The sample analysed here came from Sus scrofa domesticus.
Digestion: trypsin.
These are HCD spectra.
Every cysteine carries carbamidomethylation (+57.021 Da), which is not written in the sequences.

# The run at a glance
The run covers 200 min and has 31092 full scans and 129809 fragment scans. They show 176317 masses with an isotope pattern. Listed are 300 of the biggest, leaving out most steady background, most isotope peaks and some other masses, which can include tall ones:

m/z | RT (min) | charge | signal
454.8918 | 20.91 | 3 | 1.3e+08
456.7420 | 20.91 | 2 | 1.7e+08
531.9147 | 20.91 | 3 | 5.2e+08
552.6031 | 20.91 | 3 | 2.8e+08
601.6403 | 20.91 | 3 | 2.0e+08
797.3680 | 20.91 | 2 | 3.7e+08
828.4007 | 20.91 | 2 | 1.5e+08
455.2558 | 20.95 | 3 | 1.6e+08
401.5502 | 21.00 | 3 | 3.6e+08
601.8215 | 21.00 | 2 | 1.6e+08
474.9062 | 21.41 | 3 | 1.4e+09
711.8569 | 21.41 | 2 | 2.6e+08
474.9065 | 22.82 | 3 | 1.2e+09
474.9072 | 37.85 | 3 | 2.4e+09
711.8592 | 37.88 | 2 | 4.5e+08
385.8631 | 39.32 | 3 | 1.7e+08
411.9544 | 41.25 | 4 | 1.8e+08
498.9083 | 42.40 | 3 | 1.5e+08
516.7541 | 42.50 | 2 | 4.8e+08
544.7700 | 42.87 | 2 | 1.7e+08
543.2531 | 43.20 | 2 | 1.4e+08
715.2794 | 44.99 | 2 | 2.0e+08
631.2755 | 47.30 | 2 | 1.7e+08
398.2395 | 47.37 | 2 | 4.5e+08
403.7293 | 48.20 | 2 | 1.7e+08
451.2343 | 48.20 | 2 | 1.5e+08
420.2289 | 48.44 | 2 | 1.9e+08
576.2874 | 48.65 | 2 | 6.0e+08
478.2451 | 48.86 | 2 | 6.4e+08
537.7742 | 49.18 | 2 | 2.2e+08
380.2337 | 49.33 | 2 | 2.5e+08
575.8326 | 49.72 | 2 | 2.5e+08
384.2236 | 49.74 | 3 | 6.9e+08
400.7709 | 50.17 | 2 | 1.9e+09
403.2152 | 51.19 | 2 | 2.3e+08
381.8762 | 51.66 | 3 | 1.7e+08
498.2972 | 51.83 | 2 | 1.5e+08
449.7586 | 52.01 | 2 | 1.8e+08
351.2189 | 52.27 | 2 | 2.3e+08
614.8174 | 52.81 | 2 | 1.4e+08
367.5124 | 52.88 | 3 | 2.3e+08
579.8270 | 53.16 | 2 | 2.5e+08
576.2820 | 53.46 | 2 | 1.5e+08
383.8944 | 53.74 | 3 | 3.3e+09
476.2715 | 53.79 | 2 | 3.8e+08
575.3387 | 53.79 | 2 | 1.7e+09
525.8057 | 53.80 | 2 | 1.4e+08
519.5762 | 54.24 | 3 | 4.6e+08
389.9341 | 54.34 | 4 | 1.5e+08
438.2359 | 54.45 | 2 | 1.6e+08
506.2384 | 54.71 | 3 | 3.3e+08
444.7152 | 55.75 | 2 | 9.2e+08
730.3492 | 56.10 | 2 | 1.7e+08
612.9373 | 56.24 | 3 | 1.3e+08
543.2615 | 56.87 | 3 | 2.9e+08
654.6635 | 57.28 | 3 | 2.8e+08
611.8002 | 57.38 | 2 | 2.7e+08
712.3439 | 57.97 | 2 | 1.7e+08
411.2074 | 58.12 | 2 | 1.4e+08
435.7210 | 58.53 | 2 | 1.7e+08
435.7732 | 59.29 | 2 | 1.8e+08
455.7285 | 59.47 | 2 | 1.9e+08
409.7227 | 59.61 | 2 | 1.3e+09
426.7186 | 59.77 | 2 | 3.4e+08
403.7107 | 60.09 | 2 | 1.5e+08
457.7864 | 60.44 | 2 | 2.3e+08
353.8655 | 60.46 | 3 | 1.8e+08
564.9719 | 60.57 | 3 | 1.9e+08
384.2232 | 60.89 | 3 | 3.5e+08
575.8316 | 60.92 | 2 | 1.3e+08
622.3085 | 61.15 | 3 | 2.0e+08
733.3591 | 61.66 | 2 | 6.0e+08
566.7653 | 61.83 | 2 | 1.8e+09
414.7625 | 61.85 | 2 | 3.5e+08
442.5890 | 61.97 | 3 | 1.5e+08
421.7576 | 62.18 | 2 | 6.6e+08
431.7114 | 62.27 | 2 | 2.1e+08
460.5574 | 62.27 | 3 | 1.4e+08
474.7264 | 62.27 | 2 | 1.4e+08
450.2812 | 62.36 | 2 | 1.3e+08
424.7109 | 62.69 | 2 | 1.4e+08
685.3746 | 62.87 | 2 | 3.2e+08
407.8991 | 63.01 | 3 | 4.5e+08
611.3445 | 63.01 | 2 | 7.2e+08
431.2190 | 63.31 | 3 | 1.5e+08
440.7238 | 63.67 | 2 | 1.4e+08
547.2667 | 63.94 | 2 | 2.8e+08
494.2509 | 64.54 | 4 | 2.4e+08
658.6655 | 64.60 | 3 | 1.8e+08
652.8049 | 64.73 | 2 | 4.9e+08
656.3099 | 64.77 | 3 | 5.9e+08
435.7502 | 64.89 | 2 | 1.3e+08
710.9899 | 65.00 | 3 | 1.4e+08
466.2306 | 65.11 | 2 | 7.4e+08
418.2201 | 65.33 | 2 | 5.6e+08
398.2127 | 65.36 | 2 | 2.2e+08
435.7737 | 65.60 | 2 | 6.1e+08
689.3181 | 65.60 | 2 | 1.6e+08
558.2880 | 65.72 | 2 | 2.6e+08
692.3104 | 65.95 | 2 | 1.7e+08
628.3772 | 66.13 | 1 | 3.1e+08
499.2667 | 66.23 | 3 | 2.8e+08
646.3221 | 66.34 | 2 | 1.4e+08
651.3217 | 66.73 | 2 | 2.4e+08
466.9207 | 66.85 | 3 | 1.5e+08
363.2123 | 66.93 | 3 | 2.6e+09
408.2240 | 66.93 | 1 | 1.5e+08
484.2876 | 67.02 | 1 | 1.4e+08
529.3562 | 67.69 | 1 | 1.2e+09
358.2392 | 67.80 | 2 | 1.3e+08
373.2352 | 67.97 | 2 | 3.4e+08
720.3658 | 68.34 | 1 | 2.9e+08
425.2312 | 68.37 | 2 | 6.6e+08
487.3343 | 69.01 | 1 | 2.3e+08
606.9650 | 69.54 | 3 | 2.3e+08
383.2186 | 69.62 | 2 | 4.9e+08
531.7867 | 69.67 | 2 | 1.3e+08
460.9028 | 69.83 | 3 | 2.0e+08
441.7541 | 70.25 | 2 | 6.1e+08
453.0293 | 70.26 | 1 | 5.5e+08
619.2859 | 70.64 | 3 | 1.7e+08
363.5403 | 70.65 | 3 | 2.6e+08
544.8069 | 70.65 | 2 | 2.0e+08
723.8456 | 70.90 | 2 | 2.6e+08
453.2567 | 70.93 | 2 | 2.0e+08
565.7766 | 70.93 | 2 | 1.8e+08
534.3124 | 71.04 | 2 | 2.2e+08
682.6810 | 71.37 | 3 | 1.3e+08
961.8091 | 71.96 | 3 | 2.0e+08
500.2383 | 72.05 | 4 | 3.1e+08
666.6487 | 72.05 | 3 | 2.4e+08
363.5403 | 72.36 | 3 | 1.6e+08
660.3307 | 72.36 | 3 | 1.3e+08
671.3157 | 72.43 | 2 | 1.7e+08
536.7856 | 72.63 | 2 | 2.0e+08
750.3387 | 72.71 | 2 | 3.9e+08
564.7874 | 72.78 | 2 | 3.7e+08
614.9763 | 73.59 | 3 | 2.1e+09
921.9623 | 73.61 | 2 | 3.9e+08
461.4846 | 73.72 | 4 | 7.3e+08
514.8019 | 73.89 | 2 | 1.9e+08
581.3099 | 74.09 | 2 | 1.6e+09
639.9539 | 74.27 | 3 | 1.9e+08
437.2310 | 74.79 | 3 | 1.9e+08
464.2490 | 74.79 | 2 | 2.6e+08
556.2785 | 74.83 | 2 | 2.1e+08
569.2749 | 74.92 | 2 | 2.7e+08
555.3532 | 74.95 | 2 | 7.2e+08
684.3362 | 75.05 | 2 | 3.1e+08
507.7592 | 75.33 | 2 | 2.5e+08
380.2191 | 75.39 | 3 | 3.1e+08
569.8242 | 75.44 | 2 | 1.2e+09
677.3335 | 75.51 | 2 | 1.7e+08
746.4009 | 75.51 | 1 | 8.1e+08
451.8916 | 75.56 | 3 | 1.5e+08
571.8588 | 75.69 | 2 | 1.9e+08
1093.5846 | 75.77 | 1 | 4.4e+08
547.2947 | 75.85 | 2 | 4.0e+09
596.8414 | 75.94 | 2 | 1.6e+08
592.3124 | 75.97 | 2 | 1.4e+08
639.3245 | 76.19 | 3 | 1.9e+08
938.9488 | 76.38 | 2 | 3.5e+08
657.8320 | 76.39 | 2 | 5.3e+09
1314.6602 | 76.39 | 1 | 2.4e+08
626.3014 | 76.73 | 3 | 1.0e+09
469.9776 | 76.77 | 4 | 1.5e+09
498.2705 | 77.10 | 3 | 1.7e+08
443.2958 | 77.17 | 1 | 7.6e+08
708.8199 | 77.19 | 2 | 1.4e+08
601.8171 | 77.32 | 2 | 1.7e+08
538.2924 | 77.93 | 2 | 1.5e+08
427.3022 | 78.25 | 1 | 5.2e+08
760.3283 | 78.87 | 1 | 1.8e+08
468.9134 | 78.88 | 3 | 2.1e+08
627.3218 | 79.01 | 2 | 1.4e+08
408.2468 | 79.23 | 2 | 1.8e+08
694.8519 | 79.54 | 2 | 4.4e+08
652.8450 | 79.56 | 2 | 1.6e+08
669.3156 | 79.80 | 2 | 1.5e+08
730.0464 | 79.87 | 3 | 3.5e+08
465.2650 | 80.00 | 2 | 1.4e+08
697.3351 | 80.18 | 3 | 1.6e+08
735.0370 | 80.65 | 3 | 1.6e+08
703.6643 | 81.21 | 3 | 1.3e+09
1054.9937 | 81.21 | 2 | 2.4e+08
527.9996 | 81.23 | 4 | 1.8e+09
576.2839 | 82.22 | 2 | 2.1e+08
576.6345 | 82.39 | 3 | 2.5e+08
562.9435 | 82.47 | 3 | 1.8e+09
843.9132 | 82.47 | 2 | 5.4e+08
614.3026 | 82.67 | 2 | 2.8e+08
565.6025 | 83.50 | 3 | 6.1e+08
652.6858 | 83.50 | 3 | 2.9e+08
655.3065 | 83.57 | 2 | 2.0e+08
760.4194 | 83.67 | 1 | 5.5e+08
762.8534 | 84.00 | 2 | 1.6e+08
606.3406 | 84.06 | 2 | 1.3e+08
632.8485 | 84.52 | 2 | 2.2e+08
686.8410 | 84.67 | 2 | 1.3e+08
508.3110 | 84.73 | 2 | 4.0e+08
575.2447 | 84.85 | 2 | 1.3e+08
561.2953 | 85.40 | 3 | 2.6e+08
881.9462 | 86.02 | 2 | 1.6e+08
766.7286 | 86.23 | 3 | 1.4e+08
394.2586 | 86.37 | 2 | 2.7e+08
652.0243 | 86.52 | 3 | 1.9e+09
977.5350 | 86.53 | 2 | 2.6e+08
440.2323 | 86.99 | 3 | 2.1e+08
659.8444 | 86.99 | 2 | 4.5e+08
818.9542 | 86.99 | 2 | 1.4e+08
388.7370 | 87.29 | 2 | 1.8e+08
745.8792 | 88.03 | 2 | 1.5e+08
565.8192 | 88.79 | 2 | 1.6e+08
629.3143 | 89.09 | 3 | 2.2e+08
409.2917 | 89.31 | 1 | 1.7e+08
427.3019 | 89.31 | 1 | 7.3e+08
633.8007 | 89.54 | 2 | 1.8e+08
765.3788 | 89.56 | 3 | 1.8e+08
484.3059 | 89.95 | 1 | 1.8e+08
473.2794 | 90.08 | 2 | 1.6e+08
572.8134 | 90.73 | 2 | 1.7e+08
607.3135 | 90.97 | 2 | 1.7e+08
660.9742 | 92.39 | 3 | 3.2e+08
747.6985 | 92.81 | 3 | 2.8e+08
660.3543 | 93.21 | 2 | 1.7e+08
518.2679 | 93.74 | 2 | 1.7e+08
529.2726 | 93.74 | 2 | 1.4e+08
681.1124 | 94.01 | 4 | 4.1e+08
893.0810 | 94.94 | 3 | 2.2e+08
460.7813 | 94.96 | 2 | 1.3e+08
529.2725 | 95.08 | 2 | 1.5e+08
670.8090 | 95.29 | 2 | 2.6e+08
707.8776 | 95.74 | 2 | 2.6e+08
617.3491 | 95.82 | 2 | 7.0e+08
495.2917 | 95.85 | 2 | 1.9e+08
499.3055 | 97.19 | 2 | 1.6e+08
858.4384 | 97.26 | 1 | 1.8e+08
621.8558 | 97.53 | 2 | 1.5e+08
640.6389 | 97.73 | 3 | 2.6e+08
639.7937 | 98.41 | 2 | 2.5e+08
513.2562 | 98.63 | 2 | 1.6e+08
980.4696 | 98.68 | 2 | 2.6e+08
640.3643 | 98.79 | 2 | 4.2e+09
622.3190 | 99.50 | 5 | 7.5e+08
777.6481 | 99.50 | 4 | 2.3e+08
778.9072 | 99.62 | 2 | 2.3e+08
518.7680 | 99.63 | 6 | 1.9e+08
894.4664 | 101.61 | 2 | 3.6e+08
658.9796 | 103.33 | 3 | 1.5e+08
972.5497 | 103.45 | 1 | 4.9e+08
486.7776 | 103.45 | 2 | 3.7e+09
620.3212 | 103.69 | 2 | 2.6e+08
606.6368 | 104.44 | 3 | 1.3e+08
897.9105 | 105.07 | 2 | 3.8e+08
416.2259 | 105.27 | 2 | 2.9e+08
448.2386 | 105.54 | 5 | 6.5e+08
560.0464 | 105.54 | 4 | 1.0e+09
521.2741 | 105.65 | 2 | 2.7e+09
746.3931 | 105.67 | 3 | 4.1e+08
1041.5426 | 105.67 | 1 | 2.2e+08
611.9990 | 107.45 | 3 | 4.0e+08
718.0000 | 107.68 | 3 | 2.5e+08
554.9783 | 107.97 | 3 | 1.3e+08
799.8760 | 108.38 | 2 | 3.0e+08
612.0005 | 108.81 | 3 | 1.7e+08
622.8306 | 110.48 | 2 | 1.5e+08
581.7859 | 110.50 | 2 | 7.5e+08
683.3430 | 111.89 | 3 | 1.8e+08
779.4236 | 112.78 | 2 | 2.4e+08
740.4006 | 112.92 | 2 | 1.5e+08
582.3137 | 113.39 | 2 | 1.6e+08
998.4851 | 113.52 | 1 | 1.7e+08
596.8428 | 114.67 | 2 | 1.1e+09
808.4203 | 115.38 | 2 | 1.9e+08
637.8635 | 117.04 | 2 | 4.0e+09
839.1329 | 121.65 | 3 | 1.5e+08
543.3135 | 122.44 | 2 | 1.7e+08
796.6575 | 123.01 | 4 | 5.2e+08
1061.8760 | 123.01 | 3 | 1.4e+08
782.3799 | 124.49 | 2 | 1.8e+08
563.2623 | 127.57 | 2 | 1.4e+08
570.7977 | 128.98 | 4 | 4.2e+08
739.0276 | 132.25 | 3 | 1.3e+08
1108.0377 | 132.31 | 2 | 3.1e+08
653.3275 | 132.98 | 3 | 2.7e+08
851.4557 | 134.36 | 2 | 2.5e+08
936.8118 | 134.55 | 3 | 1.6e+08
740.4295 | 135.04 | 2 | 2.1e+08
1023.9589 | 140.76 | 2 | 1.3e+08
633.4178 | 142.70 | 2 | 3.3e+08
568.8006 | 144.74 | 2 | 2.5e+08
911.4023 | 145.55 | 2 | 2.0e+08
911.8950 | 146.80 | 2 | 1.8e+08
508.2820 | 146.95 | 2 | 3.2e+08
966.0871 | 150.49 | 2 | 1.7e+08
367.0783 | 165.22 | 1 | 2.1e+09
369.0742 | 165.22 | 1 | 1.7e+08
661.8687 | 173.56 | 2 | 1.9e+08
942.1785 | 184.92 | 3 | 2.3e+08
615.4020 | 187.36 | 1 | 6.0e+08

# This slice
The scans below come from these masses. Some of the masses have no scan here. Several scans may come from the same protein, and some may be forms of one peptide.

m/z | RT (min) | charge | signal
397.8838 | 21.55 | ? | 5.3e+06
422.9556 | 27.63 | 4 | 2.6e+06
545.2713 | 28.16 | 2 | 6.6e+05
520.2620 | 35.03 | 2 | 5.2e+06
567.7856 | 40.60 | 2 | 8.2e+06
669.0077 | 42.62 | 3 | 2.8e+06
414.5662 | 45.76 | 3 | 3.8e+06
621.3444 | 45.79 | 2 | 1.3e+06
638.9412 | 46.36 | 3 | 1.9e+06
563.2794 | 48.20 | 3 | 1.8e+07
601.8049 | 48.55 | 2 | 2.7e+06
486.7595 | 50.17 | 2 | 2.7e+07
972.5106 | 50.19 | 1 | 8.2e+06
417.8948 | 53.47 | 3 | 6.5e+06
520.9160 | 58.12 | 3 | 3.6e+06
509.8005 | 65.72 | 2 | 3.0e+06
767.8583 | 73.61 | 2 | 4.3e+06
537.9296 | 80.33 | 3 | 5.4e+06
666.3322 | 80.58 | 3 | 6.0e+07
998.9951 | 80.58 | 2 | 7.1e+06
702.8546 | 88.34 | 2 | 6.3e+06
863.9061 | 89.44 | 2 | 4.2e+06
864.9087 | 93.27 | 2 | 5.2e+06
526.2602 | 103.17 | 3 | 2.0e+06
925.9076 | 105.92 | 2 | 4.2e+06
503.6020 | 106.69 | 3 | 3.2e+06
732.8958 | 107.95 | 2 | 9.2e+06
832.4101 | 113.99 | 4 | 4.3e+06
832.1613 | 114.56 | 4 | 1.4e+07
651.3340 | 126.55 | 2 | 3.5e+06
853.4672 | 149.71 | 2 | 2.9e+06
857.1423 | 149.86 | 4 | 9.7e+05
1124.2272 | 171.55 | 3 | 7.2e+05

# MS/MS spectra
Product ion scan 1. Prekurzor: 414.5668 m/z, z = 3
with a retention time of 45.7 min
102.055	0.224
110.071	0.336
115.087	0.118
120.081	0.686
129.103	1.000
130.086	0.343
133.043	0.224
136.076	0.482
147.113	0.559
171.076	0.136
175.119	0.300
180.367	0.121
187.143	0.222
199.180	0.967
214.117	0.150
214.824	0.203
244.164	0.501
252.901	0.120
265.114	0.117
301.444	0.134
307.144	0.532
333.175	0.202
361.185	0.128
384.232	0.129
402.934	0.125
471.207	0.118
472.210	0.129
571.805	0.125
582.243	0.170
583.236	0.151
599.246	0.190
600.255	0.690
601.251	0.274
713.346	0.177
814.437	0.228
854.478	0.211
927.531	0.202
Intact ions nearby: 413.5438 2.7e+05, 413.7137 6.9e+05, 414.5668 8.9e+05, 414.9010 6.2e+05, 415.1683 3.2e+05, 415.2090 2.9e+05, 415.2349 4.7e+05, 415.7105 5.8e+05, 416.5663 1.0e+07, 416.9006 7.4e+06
Top candidate: VNTLIRPDGEK
Conf.: very likely, 95%
Peak assignments: 102.055 E immonium, 129.103 y(1)-H2O, 130.086 y(1)-NH3, 147.113 y(1), 214.117 b(2), 333.175 y(3), 571.805 y(10)²⁺, 814.437 y(7), 927.531 y(8)

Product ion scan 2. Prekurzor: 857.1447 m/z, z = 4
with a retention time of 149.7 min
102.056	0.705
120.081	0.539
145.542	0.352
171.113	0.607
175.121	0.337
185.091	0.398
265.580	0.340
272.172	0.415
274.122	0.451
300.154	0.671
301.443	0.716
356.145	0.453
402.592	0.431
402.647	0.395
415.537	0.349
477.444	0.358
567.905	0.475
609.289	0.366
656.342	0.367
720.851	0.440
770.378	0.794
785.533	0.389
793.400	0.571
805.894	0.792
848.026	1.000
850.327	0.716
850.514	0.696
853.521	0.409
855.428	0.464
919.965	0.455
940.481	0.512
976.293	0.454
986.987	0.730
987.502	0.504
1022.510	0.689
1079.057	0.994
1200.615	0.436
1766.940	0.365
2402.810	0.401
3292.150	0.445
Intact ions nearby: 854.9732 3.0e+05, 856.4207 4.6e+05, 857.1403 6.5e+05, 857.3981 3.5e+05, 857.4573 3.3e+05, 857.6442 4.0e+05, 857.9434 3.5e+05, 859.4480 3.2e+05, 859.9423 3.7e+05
Top candidate: TTIPEEEEEEEEAAEVAVEEELFHQQGAPR
Conf.: very likely, 90%
Peak assignments: 102.056 E immonium, 120.081 F immonium, 175.121 y(1), 185.091 b(2)-H2O, 272.172 y(2), 300.154 internal-AEV, 356.145 internal-PEE, 656.342 y(6), 720.851 y(12)²⁺, 770.378 y(13)²⁺, 793.400 y(7), 805.894 y(14)²⁺, 855.428 y(15)²⁺, 919.965 y(16)²⁺, 940.481 y(8)

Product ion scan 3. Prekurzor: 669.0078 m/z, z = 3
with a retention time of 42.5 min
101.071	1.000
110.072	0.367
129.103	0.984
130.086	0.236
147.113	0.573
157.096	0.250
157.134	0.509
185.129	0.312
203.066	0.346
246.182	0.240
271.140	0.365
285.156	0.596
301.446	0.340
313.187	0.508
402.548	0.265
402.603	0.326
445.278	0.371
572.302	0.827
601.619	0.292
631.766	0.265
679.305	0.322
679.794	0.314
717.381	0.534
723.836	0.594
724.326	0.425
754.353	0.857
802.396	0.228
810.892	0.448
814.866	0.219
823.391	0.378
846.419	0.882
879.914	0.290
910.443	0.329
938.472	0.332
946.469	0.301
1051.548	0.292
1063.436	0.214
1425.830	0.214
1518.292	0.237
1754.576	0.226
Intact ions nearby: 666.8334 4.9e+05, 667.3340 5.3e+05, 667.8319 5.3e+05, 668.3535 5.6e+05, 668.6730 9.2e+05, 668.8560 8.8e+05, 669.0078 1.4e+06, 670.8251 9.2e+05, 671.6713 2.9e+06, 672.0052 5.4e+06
Top candidate: LAQALHEMREQHDAQVK via the M+1 peak
Conf.: very likely, 90%
Peak assignments: 101.071 Q immonium, 110.072 H immonium, 129.103 y(1)-H2O, 130.086 y(1)-NH3, 147.113 y(1), 157.134 a(2), 185.129 b(2), 246.182 y(2), 271.140 internal-AQA, 313.187 b(3), 445.278 y(4), 754.353 y(12)²⁺, 802.396 y(13)-NH3²⁺, 810.892 y(13)²⁺, 846.419 y(14)²⁺, 879.914 b(15)²⁺, 910.443 y(15)²⁺

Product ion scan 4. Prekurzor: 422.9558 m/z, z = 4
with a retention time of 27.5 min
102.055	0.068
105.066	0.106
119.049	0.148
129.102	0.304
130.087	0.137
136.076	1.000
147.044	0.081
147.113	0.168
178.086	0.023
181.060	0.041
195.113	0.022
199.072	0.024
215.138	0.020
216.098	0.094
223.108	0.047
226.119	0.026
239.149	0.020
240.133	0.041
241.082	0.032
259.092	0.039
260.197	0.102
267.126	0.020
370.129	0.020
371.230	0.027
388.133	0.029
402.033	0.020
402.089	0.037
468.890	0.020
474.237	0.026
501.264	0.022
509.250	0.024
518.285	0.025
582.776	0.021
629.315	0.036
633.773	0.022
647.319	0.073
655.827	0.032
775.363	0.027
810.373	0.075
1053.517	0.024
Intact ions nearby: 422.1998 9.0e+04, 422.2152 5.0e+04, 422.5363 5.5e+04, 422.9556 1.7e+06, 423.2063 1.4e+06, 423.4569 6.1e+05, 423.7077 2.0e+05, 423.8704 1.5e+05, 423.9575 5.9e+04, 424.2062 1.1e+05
Top candidate: YSQKEDKYEEEIK
Conf.: near certain, 99%
Peak assignments: 102.055 E immonium, 129.102 y(1)-H2O, 130.087 y(1)-NH3, 136.076 Y immonium, 147.113 y(1), 216.098 internal-SQ, 223.108 a(2), 241.082 internal-EE-H2O, 259.092 internal-EE, 260.197 y(2), 371.230 y(3)-H2O, 388.133 internal-EEE, 501.264 y(4)-NH3, 509.250 y(12)³⁺, 518.285 y(4), 582.776 y(9)-H2O²⁺, 629.315 y(5)-H2O, 647.319 y(5), 655.827 y(10)²⁺, 810.373 y(6), 1053.517 y(8)

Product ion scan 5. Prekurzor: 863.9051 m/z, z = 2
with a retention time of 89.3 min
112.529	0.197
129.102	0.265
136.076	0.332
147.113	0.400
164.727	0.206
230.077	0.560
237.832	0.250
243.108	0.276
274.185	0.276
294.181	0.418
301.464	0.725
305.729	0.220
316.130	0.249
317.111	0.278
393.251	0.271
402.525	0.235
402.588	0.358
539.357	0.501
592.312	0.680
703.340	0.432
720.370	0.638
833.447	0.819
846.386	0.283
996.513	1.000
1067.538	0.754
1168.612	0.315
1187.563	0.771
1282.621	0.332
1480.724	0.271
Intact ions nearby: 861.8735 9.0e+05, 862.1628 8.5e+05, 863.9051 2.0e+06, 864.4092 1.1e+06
Top candidate: DNSQNTAYLQMNSLK
Conf.: near certain, 99%
Peak assignments: 129.102 y(1)-H2O, 136.076 Y immonium, 147.113 y(1), 230.077 b(2), 243.108 internal-QN, 317.111 b(3), 592.312 y(5), 703.340 y(6)-NH3, 720.370 y(6), 833.447 y(7), 996.513 y(8), 1067.538 y(9), 1168.612 y(10), 1282.621 y(11), 1480.724 y(13)-NH3

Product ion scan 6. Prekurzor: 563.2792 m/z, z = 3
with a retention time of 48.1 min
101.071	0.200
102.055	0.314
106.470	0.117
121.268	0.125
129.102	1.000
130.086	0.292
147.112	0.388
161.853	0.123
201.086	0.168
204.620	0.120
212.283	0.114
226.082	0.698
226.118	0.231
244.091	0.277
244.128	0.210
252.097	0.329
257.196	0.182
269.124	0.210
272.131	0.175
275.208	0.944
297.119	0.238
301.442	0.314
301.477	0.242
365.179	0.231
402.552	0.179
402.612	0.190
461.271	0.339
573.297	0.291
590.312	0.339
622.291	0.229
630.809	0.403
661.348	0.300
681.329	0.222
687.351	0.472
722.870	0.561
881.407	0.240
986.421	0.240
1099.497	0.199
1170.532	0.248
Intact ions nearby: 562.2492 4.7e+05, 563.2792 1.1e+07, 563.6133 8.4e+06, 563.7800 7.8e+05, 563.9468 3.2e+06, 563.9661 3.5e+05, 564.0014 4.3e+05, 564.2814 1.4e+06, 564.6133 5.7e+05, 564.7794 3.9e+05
Top candidate: ENALDRAEQAEADKK
Conf.: toss-up, 50%
Close rivals: ENAIDRAEQAEADKK, toss-up, 50%
Peak assignments, taking the likeliest candidate: 101.071 Q immonium, 102.055 a(1), 129.102 y(1)-H2O, 130.086 y(1)-NH3, 147.112 y(1), 201.086 internal-AE, 226.082 b(2)-H2O, 244.091 b(2), 244.128 internal-DK, 257.196 y(2)-H2O, 275.208 y(2), 297.119 b(3)-H2O, 461.271 y(4), 573.297 y(10)²⁺, 590.312 y(5), 622.291 y(11)-NH3²⁺, 630.809 y(11)²⁺, 661.348 y(6), 681.329 b(6)-H2O, 687.351 y(12)²⁺, 722.870 y(13)²⁺, 881.407 b(8)-H2O

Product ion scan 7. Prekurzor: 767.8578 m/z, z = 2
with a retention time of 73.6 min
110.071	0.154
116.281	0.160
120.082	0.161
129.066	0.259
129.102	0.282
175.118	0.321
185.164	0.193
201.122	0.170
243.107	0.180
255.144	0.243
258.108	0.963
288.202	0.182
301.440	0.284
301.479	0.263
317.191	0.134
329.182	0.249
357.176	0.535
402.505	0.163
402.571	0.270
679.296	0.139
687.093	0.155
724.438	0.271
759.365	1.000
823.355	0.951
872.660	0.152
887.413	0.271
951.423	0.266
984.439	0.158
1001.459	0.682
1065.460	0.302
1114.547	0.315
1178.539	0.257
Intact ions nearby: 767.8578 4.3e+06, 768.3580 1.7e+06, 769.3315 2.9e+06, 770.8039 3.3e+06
Top candidate: AGEVINQPMM(ox)MAAR
Conf.: long shot, 30%
Close rivals: AGEVINQPMMM(ox)AAR, long shot, 30%; AGEVINQPM(ox)MMAAR, long shot, 30%
Peak assignments, taking the likeliest candidate: 129.066 b(2), 175.118 y(1), 258.108 b(3), 317.191 y(3), 329.182 a(4), 357.176 b(4), 759.365 y(7)-CH4SO, 823.355 y(7), 951.423 y(8), 1001.459 y(9)-CH4SO, 1065.460 y(9), 1114.547 y(10)-CH4SO, 1178.539 y(10)

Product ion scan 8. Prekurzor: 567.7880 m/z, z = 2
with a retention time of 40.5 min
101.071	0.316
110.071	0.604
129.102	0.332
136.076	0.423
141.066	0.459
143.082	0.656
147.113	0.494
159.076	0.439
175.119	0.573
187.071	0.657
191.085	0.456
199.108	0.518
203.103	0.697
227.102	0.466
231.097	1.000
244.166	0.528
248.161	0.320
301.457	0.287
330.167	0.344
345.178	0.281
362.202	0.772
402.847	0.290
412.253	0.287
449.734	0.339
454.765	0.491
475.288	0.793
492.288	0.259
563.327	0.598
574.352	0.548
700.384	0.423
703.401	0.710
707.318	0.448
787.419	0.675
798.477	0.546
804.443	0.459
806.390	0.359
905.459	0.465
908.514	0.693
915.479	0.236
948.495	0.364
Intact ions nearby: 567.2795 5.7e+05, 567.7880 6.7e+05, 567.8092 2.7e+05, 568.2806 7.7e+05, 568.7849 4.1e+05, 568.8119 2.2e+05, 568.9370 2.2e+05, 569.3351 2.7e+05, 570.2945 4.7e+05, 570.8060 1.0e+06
Top candidate: ADGSTEVINTK
Conf.: near certain, 99%
Peak assignments: 129.102 y(1)-H2O, 147.113 y(1), 159.076 a(2), 187.071 b(2), 248.161 y(2), 330.167 internal-TEV, 345.178 y(3)-NH3, 362.202 y(3), 475.288 y(4), 574.352 y(5), 703.401 y(6), 787.419 y(7)-NH3, 804.443 y(7), 948.495 y(9)

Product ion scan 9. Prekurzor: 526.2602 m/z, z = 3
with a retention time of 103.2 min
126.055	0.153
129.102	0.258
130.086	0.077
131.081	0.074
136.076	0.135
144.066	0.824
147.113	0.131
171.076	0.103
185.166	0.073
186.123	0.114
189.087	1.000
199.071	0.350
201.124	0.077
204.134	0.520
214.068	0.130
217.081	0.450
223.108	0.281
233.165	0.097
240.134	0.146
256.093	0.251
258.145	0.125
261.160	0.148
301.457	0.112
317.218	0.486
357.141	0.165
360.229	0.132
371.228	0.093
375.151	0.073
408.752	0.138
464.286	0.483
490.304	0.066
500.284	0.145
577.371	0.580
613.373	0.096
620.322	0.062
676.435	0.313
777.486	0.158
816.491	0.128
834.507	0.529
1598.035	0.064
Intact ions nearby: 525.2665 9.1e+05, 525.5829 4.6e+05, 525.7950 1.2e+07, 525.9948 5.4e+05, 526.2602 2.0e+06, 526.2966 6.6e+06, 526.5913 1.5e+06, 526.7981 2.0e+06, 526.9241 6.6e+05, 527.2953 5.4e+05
Top candidate: SIGCLEECGRPLGK via the M+1 peak
Conf.: likely, 80%
Close rivals: none of these, long shot, 20%
Peak assignments: 129.102 y(1)-H2O, 130.086 y(1)-NH3, 147.113 y(1), 186.123 y(2)-H2O, 201.124 b(2), 204.134 y(2), 240.134 b(3)-H2O, 258.145 b(3), 317.218 y(3)

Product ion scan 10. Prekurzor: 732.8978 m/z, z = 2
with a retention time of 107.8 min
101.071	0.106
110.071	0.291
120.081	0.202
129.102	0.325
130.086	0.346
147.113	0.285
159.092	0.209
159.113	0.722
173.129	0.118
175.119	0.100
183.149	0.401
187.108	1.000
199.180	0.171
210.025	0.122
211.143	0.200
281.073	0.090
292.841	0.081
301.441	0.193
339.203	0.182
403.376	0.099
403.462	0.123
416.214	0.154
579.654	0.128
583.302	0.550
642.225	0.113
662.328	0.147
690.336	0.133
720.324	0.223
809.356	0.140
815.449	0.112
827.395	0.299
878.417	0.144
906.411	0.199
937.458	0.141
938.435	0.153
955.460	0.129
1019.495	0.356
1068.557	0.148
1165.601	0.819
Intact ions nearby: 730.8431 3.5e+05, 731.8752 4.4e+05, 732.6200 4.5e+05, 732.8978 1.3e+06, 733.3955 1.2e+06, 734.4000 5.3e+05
Top candidate: SVLPIQHEDWLK
Conf.: near certain, 99%
Peak assignments: 101.071 Q immonium, 110.071 H immonium, 129.102 y(1)-H2O, 130.086 y(1)-NH3, 147.113 y(1), 159.092 W immonium, 159.113 a(2), 183.149 internal-LP-CO, 187.108 b(2), 211.143 internal-LP, 339.203 internal-PIQ, 583.302 y(9)²⁺, 690.336 y(5), 720.324 internal-PIQHED, 827.395 y(6), 937.458 y(7)-H2O, 938.435 y(7)-NH3, 955.460 y(7), 1019.495 b(9), 1068.557 y(8), 1165.601 y(9)

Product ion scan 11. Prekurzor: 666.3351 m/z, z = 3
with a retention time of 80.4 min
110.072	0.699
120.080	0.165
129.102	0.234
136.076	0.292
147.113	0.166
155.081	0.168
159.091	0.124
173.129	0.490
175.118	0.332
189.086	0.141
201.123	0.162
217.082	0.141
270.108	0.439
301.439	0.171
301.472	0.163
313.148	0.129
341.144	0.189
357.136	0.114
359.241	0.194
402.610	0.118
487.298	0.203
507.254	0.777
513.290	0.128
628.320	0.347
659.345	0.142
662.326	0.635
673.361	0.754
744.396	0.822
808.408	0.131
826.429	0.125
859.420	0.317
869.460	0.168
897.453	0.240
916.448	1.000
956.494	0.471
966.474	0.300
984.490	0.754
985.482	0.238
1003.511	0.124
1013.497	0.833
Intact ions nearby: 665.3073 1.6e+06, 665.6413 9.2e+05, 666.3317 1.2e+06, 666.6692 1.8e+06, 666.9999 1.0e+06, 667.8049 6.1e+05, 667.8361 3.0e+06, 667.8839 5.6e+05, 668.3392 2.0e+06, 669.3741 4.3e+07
Top candidate: GWLRDPTASPGDAGEQAIR
Conf.: near certain, 99%
Peak assignments: 155.081 internal-PG, 159.091 W immonium, 175.118 y(1), 270.108 internal-PGD, 313.148 internal-ASPG, 341.144 internal-PGDA, 359.241 y(3), 487.298 y(4), 507.254 y(10)²⁺, 513.290 b(4), 628.320 b(5), 673.361 y(6), 744.396 y(7), 808.408 b(7)-H2O, 826.429 b(7), 859.420 y(8), 869.460 a(8), 897.453 b(8), 916.448 y(9), 956.494 a(9), 966.474 b(9)-H2O, 984.490 b(9), 1013.497 y(10)

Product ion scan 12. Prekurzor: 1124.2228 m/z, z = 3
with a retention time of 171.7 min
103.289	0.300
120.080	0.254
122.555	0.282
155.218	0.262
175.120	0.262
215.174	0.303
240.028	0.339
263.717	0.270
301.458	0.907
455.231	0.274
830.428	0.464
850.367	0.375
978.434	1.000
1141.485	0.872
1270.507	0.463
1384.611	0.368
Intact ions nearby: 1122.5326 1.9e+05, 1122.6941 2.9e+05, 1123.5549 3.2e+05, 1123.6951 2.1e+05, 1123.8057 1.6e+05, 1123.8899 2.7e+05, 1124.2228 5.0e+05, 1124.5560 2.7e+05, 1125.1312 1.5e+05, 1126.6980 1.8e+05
Top candidate: VLGAHIIGPGAGEMINEAALALEYGASCEDIAR via the M+2 peak
Conf.: toss-up, 55%
Close rivals: none of these, toss-up, 45%
Peak assignments: 175.120 y(1), 830.428 b(17)²⁺, 850.367 y(7), 978.434 y(9), 1141.485 y(10)

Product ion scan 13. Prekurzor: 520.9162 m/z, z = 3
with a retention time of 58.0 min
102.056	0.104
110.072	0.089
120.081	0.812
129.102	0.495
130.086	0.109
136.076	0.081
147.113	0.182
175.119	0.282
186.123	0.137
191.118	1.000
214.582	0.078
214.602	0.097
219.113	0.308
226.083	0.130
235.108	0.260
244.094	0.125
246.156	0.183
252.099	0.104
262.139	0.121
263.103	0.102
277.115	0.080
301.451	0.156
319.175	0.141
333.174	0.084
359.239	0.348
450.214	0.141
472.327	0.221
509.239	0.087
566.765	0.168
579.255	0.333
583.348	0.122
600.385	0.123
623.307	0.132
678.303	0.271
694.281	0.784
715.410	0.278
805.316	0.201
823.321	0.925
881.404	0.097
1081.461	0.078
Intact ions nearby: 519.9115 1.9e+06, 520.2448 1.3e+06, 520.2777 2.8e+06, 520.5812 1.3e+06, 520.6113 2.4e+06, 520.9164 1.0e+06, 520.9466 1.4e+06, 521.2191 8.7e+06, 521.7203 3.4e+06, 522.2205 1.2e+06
Top candidate: ENALDRAEQAEADK via the M+1 peak
Conf.: toss-up, 45%
Close rivals: ENAIDRAEQAEADK via the M+1 peak, toss-up, 45%
Peak assignments, taking the likeliest candidate: 102.056 a(1), 129.102 y(1)-H2O, 130.086 y(1)-NH3, 147.113 y(1), 226.083 b(2)-H2O, 244.094 b(2), 262.139 y(2), 333.174 y(3), 450.214 b(8)²⁺, 566.765 y(10)²⁺, 623.307 y(11)²⁺, 881.404 b(8)-H2O

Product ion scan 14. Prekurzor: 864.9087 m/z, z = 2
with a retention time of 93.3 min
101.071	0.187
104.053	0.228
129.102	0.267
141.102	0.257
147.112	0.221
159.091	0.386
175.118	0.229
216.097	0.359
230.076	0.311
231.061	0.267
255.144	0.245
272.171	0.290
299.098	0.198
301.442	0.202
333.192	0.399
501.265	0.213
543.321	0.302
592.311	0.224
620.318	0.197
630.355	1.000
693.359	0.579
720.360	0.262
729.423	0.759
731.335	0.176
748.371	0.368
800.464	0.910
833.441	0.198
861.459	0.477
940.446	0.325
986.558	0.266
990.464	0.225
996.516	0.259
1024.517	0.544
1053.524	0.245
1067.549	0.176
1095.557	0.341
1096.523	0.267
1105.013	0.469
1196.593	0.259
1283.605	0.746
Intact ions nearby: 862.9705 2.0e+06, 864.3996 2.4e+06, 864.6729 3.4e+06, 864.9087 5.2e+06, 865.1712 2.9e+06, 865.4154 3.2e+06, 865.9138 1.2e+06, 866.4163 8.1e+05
Top candidate: DNSQNTAYLQMNSLK via the M+2 peak
Conf.: likely, 80%
Close rivals: DNSQN(deam)TAYLQMNSLK via the M+1 peak, long shot, 20%
Peak assignments, taking the likeliest candidate: 101.071 Q immonium, 104.053 M immonium, 129.102 y(1)-H2O, 147.112 y(1), 230.076 b(2), 299.098 b(3)-H2O, 592.311 y(5), 720.360 y(6), 833.441 y(7), 996.516 y(8), 1067.549 y(9)

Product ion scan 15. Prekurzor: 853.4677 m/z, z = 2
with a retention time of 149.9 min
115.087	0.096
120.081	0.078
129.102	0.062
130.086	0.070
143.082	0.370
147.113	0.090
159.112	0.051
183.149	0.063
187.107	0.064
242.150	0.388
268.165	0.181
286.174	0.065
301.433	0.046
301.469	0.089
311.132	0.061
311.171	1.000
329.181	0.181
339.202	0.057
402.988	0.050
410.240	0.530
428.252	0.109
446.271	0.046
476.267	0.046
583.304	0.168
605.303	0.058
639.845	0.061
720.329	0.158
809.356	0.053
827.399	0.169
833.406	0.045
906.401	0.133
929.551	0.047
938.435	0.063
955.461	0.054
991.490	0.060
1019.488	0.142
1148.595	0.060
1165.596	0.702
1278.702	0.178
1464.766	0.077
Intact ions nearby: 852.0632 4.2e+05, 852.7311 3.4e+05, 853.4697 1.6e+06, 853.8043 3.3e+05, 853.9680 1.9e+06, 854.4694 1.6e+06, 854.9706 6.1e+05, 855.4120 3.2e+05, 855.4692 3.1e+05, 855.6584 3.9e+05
Compared with scan 10, this peptide measures about 241.14 Da heavier. Recurring here: scan 10's y(1), y(6), y(7), y(9) and y(9)²⁺. Moved by the same mass: scan 10's b(2) to 428.252 (b(4) here).
Top candidate: (carb)-VVSVLPIQHEDWLK
Conf.: very likely, 85%
Close rivals: none of these, long shot, 15%
Peak assignments: 115.087 a(1), 129.102 y(1)-H2O, 130.086 y(1)-NH3, 143.082 b(1), 147.113 y(1), 159.112 internal-VS-CO, 187.107 internal-VS, 242.150 b(2), 268.165 internal-VSV-H2O, 286.174 internal-VSV, 311.171 b(3)-H2O, 329.181 b(3), 339.202 internal-PIQ, 410.240 b(4)-H2O, 428.252 b(4), 446.271 y(3), 583.304 y(9)²⁺, 605.303 internal-PIQHE, 639.845 y(10)²⁺, 720.329 internal-PIQHED, 827.399 y(6), 938.435 y(7)-NH3, 955.461 y(7), 1165.596 y(9), 1464.766 y(12)

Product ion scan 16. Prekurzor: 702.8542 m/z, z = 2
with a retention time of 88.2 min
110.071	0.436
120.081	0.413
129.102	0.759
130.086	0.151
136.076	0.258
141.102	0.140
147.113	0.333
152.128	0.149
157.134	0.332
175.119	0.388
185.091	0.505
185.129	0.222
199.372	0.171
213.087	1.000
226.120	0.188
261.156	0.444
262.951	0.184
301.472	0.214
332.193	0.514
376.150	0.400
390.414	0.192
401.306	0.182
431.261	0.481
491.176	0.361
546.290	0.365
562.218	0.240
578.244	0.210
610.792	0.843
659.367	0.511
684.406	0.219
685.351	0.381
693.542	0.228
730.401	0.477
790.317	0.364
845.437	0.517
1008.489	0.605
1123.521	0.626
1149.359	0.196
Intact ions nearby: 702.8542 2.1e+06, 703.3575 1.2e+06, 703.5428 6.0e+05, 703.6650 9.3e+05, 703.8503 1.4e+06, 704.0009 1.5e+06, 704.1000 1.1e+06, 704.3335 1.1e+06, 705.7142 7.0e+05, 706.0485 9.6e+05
Top candidate: LAPDYDALDVANK
Conf.: near certain, 99%
Peak assignments: 129.102 y(1)-H2O, 130.086 y(1)-NH3, 136.076 Y immonium, 147.113 y(1), 157.134 a(2), 185.091 internal-PD-CO, 185.129 b(2), 213.087 internal-PD, 261.156 y(2), 332.193 y(3), 376.150 internal-PDY, 431.261 y(4), 491.176 internal-PDYD, 546.290 y(5), 610.792 y(11)²⁺, 659.367 y(6), 730.401 y(7), 845.437 y(8), 1008.489 y(9), 1123.521 y(10)

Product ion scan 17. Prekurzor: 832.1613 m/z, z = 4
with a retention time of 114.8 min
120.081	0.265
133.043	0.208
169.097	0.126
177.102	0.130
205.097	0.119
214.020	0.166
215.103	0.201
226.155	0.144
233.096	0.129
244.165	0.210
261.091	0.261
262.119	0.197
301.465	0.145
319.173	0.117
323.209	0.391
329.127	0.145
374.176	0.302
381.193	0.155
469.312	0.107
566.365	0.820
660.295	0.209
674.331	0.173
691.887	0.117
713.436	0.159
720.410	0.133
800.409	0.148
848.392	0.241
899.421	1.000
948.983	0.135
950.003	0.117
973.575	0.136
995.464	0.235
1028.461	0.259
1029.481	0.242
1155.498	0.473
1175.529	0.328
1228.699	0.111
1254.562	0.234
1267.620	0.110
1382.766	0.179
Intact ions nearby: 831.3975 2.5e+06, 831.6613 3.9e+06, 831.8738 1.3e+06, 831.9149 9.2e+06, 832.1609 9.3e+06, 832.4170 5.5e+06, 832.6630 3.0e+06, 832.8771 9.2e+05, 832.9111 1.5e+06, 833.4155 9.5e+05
Top candidate: VDLCVGRPCPICPACEGPGPSAFIFPPKPK via the M+2 peak
Conf.: very likely, 90%
Peak assignments: 120.081 F immonium, 133.043 C(cam) immonium, 215.103 b(2), 226.155 y(2)-H2O, 244.165 y(2), 323.209 internal-PPK, 329.127 internal-CPA, 469.312 y(4), 566.365 y(5), 691.887 y(13)²⁺, 713.436 y(6), 720.410 y(14)²⁺, 800.409 b(7), 948.983 y(18)²⁺, 973.575 y(8), 1228.699 y(11), 1267.620 b(11), 1382.766 y(13)

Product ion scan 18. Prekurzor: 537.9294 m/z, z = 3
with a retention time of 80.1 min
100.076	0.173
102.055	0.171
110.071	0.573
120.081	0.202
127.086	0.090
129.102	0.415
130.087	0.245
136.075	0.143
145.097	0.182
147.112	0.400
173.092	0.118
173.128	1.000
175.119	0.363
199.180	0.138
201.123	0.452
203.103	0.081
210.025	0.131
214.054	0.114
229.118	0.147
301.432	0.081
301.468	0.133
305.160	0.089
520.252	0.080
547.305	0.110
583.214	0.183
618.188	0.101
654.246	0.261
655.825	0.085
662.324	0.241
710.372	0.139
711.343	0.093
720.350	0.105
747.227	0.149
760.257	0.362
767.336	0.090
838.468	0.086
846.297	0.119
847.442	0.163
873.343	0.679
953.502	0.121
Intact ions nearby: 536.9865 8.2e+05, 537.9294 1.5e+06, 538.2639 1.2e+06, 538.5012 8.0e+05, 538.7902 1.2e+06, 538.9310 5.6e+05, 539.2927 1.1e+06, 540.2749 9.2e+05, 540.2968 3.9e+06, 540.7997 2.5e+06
Top candidate: ATEDELDKYSEALK
Conf.: near certain, 99%
Peak assignments: 102.055 E immonium, 129.102 y(1)-H2O, 130.087 y(1)-NH3, 136.075 Y immonium, 145.097 a(2), 147.112 y(1), 173.092 b(2), 547.305 y(5), 655.825 y(11)²⁺, 710.372 y(6), 711.343 y(12)-H2O²⁺, 720.350 y(12)²⁺, 838.468 y(7), 953.502 y(8)

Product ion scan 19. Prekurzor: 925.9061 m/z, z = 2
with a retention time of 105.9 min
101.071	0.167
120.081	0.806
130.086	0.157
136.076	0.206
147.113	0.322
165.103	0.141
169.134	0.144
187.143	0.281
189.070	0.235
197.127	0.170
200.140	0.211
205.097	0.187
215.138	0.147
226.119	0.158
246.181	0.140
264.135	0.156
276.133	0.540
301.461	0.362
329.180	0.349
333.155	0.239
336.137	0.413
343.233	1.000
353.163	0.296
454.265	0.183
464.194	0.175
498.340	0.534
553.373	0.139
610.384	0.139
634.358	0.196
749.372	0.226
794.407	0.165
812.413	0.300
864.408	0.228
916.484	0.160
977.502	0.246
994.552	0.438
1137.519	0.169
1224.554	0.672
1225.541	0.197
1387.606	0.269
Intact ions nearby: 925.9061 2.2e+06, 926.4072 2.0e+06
Top candidate: MGFQYSCIDDYQPVK
Conf.: near certain, 99%
Peak assignments: 101.071 Q immonium, 120.081 F immonium, 130.086 y(1)-NH3, 136.076 Y immonium, 147.113 y(1), 169.134 internal-PV-CO, 189.070 b(2), 197.127 internal-PV, 205.097 internal-GF, 226.119 internal-QP, 246.181 y(2), 276.133 internal-FQ, 333.155 internal-GFQ, 336.137 b(3), 343.233 y(3), 454.265 y(4)-NH3, 464.194 b(4), 634.358 y(5), 749.372 y(6), 864.408 y(7), 977.502 y(8), 1137.519 y(9), 1224.554 y(10), 1387.606 y(11)

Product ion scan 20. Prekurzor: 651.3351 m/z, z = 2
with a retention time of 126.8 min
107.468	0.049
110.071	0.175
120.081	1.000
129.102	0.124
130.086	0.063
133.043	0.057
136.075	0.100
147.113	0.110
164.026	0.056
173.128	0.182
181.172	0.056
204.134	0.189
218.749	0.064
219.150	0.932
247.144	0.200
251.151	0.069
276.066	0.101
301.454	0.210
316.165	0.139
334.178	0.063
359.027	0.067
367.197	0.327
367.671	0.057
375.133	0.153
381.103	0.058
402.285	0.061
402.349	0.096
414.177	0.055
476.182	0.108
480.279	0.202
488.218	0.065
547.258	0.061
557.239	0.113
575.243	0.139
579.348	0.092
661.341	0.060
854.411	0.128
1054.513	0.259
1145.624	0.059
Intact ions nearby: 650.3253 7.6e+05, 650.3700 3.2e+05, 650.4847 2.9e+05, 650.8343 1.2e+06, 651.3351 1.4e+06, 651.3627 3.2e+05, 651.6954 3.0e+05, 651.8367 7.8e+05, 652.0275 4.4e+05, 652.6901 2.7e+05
Top candidate: FVSLCDVLYGK via the M+1 peak
Conf.: near certain, 99%
Peak assignments: 120.081 F immonium, 129.102 y(1)-H2O, 130.086 y(1)-NH3, 133.043 C(cam) immonium, 136.075 Y immonium, 147.113 y(1), 204.134 y(2), 219.150 a(2), 247.144 b(2), 276.066 internal-CD, 316.165 b(3)-H2O, 334.178 b(3), 367.197 y(3), 375.133 internal-CDV, 476.182 internal-SLCD, 480.279 y(4), 488.218 internal-LCDV, 579.348 y(5), 854.411 y(7), 1054.513 y(9)

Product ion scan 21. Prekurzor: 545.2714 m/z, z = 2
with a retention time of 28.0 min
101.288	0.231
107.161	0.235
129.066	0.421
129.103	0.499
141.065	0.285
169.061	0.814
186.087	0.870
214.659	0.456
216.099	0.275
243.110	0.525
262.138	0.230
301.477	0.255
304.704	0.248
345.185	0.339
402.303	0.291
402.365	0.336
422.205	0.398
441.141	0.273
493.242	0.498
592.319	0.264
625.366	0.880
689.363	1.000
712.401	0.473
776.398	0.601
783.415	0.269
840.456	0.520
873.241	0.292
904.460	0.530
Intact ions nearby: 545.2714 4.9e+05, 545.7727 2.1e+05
Top candidate: GQGASPVAM(ox)QK
Conf.: near certain, 99%
Peak assignments: 129.066 internal-GA, 129.103 y(1)-H2O, 169.061 b(2)-NH3, 186.087 b(2), 216.099 internal-GAS, 243.110 b(3), 345.185 y(6)²⁺, 422.205 y(3), 493.242 y(4), 592.319 y(5), 625.366 y(6)-CH4SO, 689.363 y(6), 712.401 y(7)-CH4SO, 776.398 y(7), 840.456 y(9)-CH4SO, 904.460 y(9)

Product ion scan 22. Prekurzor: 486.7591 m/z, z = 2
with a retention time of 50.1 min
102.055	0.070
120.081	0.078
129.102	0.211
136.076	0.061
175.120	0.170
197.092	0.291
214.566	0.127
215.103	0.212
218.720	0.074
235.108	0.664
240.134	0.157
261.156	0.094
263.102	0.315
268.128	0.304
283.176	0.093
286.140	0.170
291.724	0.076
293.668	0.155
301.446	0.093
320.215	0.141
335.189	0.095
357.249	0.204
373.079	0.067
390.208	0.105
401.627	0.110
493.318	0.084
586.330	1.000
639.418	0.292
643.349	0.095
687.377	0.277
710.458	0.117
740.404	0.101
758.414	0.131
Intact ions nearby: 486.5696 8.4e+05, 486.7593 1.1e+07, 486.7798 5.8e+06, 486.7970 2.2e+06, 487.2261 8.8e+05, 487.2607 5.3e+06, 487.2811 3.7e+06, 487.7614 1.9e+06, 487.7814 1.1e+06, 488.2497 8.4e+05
Top candidate: (ac)-ATATPVQSR
Conf.: near certain, 99%
Peak assignments: 175.120 y(1), 197.092 b(2)-H2O, 215.103 b(2), 268.128 b(3)-H2O, 286.140 b(3), 293.668 y(5)²⁺, 335.189 y(6)-H2O²⁺, 390.208 y(3), 586.330 y(5), 687.377 y(6), 740.404 y(7)-H2O, 758.414 y(7)

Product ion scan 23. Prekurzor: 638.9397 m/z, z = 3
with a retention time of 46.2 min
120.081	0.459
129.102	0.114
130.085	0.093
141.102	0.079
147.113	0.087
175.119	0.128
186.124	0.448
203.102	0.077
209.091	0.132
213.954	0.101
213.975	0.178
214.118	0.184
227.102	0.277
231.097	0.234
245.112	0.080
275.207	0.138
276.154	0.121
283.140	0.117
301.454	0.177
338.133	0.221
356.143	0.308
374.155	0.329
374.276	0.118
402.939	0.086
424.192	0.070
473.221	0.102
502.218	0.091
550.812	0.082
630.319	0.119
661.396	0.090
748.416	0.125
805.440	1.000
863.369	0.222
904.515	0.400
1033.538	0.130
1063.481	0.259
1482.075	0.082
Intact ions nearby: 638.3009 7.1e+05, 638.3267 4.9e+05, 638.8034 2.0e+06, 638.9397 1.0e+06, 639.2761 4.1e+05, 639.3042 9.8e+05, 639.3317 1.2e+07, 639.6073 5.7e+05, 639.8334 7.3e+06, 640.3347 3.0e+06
Top candidate: unknown

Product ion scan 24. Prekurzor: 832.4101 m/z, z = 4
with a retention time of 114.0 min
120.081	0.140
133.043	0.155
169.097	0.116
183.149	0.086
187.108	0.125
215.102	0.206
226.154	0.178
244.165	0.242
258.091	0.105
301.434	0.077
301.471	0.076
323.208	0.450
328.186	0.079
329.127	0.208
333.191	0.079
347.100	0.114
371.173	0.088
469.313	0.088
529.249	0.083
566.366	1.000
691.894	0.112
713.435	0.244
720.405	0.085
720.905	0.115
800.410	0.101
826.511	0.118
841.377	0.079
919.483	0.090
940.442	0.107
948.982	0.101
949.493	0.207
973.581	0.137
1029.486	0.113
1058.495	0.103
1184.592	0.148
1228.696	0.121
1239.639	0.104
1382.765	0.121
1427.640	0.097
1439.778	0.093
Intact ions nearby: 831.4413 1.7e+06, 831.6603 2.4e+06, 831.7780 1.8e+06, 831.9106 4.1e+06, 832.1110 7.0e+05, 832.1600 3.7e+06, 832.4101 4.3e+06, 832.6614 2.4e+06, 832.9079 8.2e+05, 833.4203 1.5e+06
Top candidate: VDLCVGRPCPICPACEGPGPSAFIFPPKPK via the M+3 peak
Conf.: very likely, 90%
Peak assignments: 120.081 F immonium, 133.043 C(cam) immonium, 169.097 internal-PA, 187.108 a(2), 215.102 b(2), 226.154 y(2)-H2O, 244.165 y(2), 258.091 internal-PC, 323.208 internal-PPK, 328.186 b(3), 329.127 internal-CPA, 347.100 internal-CEG, 371.173 internal-CPI, 469.313 y(4), 529.249 b(9)²⁺, 566.366 y(5), 691.894 y(13)²⁺, 713.435 y(6), 720.405 y(14)²⁺, 720.905 y(14)²⁺ 13C, 800.410 b(7), 826.511 y(7), 948.982 y(18)²⁺, 973.581 y(8), 1228.696 y(11), 1382.765 y(13), 1427.640 b(12)

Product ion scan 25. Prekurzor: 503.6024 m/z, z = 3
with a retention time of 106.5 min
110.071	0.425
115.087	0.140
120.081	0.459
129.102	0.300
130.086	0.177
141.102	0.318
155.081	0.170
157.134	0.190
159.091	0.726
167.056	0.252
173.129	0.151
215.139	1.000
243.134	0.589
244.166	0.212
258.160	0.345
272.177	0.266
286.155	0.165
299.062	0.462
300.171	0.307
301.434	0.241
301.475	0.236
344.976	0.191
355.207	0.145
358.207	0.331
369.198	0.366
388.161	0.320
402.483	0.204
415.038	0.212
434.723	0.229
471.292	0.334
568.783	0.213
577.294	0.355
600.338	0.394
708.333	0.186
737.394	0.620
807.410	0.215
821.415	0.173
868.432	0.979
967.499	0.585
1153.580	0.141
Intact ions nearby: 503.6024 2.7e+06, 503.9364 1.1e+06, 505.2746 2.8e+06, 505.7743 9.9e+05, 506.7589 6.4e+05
Top candidate: IEIWVMHEIGGPK
Conf.: near certain, 99%
Peak assignments: 110.071 H immonium, 129.102 y(1)-H2O, 130.086 y(1)-NH3, 155.081 internal-GP, 159.091 W immonium, 215.139 a(2), 243.134 b(2), 244.166 y(2), 258.160 internal-WV-CO, 272.177 internal-IW-CO, 286.155 internal-WV, 300.171 internal-IW, 358.207 y(4), 369.198 y(7)²⁺, 434.723 y(8)²⁺, 471.292 y(5), 568.783 y(10)-NH3²⁺, 577.294 y(10)²⁺, 600.338 y(6), 737.394 y(7), 868.432 y(8), 967.499 y(9), 1153.580 y(10)

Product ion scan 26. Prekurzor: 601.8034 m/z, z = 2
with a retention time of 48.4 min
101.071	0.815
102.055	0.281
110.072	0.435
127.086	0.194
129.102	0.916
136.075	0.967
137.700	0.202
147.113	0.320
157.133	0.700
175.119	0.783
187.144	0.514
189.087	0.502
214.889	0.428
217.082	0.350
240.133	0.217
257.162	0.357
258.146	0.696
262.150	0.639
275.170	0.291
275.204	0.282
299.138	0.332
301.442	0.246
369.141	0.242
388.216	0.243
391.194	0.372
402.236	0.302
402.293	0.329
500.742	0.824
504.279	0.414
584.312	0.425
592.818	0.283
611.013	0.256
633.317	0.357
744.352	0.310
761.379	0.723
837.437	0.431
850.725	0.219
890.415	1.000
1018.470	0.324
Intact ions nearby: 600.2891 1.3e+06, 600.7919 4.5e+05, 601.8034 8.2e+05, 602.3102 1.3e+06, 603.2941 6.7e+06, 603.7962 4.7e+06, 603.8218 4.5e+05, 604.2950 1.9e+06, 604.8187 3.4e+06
Top candidate: ALQEQEIESR
Conf.: near certain, 99%
Peak assignments: 101.071 Q immonium, 102.055 E immonium, 157.133 a(2), 175.119 y(1), 262.150 y(2), 391.194 y(3), 500.742 y(8)-H2O²⁺, 504.279 y(4), 633.317 y(5), 744.352 y(6)-NH3, 761.379 y(6), 890.415 y(7), 1018.470 y(8)

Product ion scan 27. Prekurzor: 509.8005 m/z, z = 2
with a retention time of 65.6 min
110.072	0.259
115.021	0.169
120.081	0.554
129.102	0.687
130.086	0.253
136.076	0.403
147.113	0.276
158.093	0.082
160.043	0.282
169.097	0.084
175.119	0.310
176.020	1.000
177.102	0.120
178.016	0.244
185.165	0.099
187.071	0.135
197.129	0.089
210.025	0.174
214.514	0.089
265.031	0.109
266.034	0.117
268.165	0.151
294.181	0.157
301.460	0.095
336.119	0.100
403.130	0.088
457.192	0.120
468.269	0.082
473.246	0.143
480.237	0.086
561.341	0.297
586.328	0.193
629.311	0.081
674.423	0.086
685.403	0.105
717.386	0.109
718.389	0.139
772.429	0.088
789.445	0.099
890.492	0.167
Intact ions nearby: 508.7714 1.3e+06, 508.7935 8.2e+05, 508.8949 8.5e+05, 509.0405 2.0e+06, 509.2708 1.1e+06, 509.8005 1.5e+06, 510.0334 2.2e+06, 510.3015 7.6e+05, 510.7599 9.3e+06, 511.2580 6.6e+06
Top candidate: KTDIPAVFK
Conf.: near certain, 99%
Peak assignments: 120.081 F immonium, 129.102 y(1)-H2O, 130.086 y(1)-NH3, 147.113 y(1), 268.165 internal-PAV, 294.181 y(2), 561.341 y(5), 674.423 y(6), 772.429 y(7)-NH3, 789.445 y(7), 890.492 y(8)
Probably co-isolated: DGYVLSPNR, 2+, precursor 510.76. Ions: 175.119 y(1), 336.119 b(3), 473.246 y(4), 586.328 y(5), 685.403 y(6)

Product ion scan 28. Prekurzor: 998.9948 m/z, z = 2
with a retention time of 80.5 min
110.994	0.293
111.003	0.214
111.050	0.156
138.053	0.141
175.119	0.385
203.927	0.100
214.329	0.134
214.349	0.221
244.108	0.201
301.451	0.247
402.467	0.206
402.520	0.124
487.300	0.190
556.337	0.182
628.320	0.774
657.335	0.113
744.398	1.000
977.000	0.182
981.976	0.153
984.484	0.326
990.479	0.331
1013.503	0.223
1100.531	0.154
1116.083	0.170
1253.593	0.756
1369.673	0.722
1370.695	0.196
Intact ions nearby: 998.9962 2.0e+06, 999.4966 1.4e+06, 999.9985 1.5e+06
Same neutral mass as scan 11, in a different charge state and at about the same time. The peaks in common include scan 11's b(5), b(9), y(1), y(4), y(7) and y(10).
Top candidate: GWLRDPTASPGDAGEQAIR
Conf.: very likely, 90%
Peak assignments: 175.119 y(1), 244.108 b(2), 487.300 y(4), 628.320 b(5), 744.398 y(7), 984.484 b(9), 990.479 precursor-NH3²⁺, 1013.503 y(10), 1100.531 y(11), 1253.593 b(12), 1369.673 y(14)

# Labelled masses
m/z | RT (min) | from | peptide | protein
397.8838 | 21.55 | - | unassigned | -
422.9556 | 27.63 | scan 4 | YSQKEDKYEEEIK | TPM1
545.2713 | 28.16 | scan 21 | GQGASPVAM(ox)QK | VCL
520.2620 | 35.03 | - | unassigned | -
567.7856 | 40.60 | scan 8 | ADGSTEVINTK | DLD
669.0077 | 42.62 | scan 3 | LAQALHEMREQHDAQVK via the M+1 peak | LMNB1
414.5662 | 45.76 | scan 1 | VNTLIRPDGEK | Large ribosomal subunit protein uL23 (A0A8D1ASF4)
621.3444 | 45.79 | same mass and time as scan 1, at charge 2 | VNTLIRPDGEK | Large ribosomal subunit protein uL23 (A0A8D1ASF4)
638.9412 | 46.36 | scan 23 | unassigned | -
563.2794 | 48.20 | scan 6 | ENALDRAEQAEADKK (I or L uncertain) | TPM1
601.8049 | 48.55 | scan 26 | ALQEQEIESR | procollagen galactosyltransferase (A0A8D0MR51)
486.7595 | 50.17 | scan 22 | (ac)-ATATPVQSR | LMNB1
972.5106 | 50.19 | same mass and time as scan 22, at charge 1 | (ac)-ATATPVQSR | LMNB1
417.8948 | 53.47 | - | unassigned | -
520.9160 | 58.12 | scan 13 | ENALDRAEQAEADK via the M+1 peak (I or L uncertain) | TPM1
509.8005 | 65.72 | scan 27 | KTDIPAVFK | Beta-lactoglobulin-1A/1C (P04119)
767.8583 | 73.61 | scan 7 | AGEVINQPMM(ox)MAAR (site uncertain) | VCL
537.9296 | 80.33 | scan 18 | ATEDELDKYSEALK | TPM1
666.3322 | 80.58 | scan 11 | GWLRDPTASPGDAGEQAIR | VCL
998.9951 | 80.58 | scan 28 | GWLRDPTASPGDAGEQAIR | VCL
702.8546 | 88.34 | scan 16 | LAPDYDALDVANK | Large ribosomal subunit protein uL23 (A0A8D1ASF4)
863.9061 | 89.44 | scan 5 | DNSQNTAYLQMNSLK | a variant or close relative of IGHG
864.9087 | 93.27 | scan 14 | DNSQNTAYLQMNSLK via the M+2 peak (uncertain) | a variant or close relative of IGHG
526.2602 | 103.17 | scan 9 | SIGCLEECGRPLGK via the M+1 peak (uncertain) | TPM1, if the peptide is right
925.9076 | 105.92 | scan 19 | MGFQYSCIDDYQPVK | ADP-ribosyl cyclase/cyclic ADP-ribose hydrolase (A0A8D0U5Z8)
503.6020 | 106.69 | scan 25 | IEIWVMHEIGGPK | ADP-ribosyl cyclase/cyclic ADP-ribose hydrolase (A0A8D0U5Z8)
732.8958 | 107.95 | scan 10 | SVLPIQHEDWLK | IGHG
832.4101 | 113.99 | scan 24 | VDLCVGRPCPICPACEGPGPSAFIFPPKPK via the M+3 peak | IGHG
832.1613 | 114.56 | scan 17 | VDLCVGRPCPICPACEGPGPSAFIFPPKPK via the M+2 peak | IGHG
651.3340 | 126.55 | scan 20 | FVSLCDVLYGK via the M+1 peak | ADP-ribosyl cyclase/cyclic ADP-ribose hydrolase (A0A8D0U5Z8)
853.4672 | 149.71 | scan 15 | (carb)-VVSVLPIQHEDWLK | IGHG
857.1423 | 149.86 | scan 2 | TTIPEEEEEEEEAAEVAVEEELFHQQGAPR | LMNB1
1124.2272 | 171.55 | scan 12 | VLGAHIIGPGAGEMINEAALALEYGASCEDIAR via the M+2 peak (uncertain) | DLD, if the peptide is right

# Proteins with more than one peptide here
- Scans 1 and 16: 2 peptides of Large ribosomal subunit protein uL23 (A0A8D1ASF4). These scans cover residues 144-154 and 160-172 of its 189 residues.
- Scans 2, 3 and 22: 3 peptides of Lamin-B1 (LMNB1, A0A4X1UHX7). These scans cover residues 2-10, 242-258 and 548-577 of its 586 residues.
- Scans 4, 6, 13 and 18: 4 peptides of Tropomyosin alpha-4 chain (TPM1, A0A4X1TXZ3). These scans cover residues 100-114, 178-191 and 340-352 of its 410 residues. Scan 9 may belong here too.
- Scans 5, 10, 14, 15, 17 and 24: 4 peptides of IgG heavy chain (IGHG, L8B0R9) or of its close relatives.
- Scans 7, 11, 21 and 28: 3 peptides of Vinculin (VCL, P26234). These scans cover residues 283-301, 343-353 and 891-904 of its 1135 residues.
- Scans 19, 20 and 25: 3 peptides of ADP-ribosyl cyclase/cyclic ADP-ribose hydrolase (A0A8D0U5Z8). These scans cover residues 134-144, 230-242 and 261-275 of its 326 residues.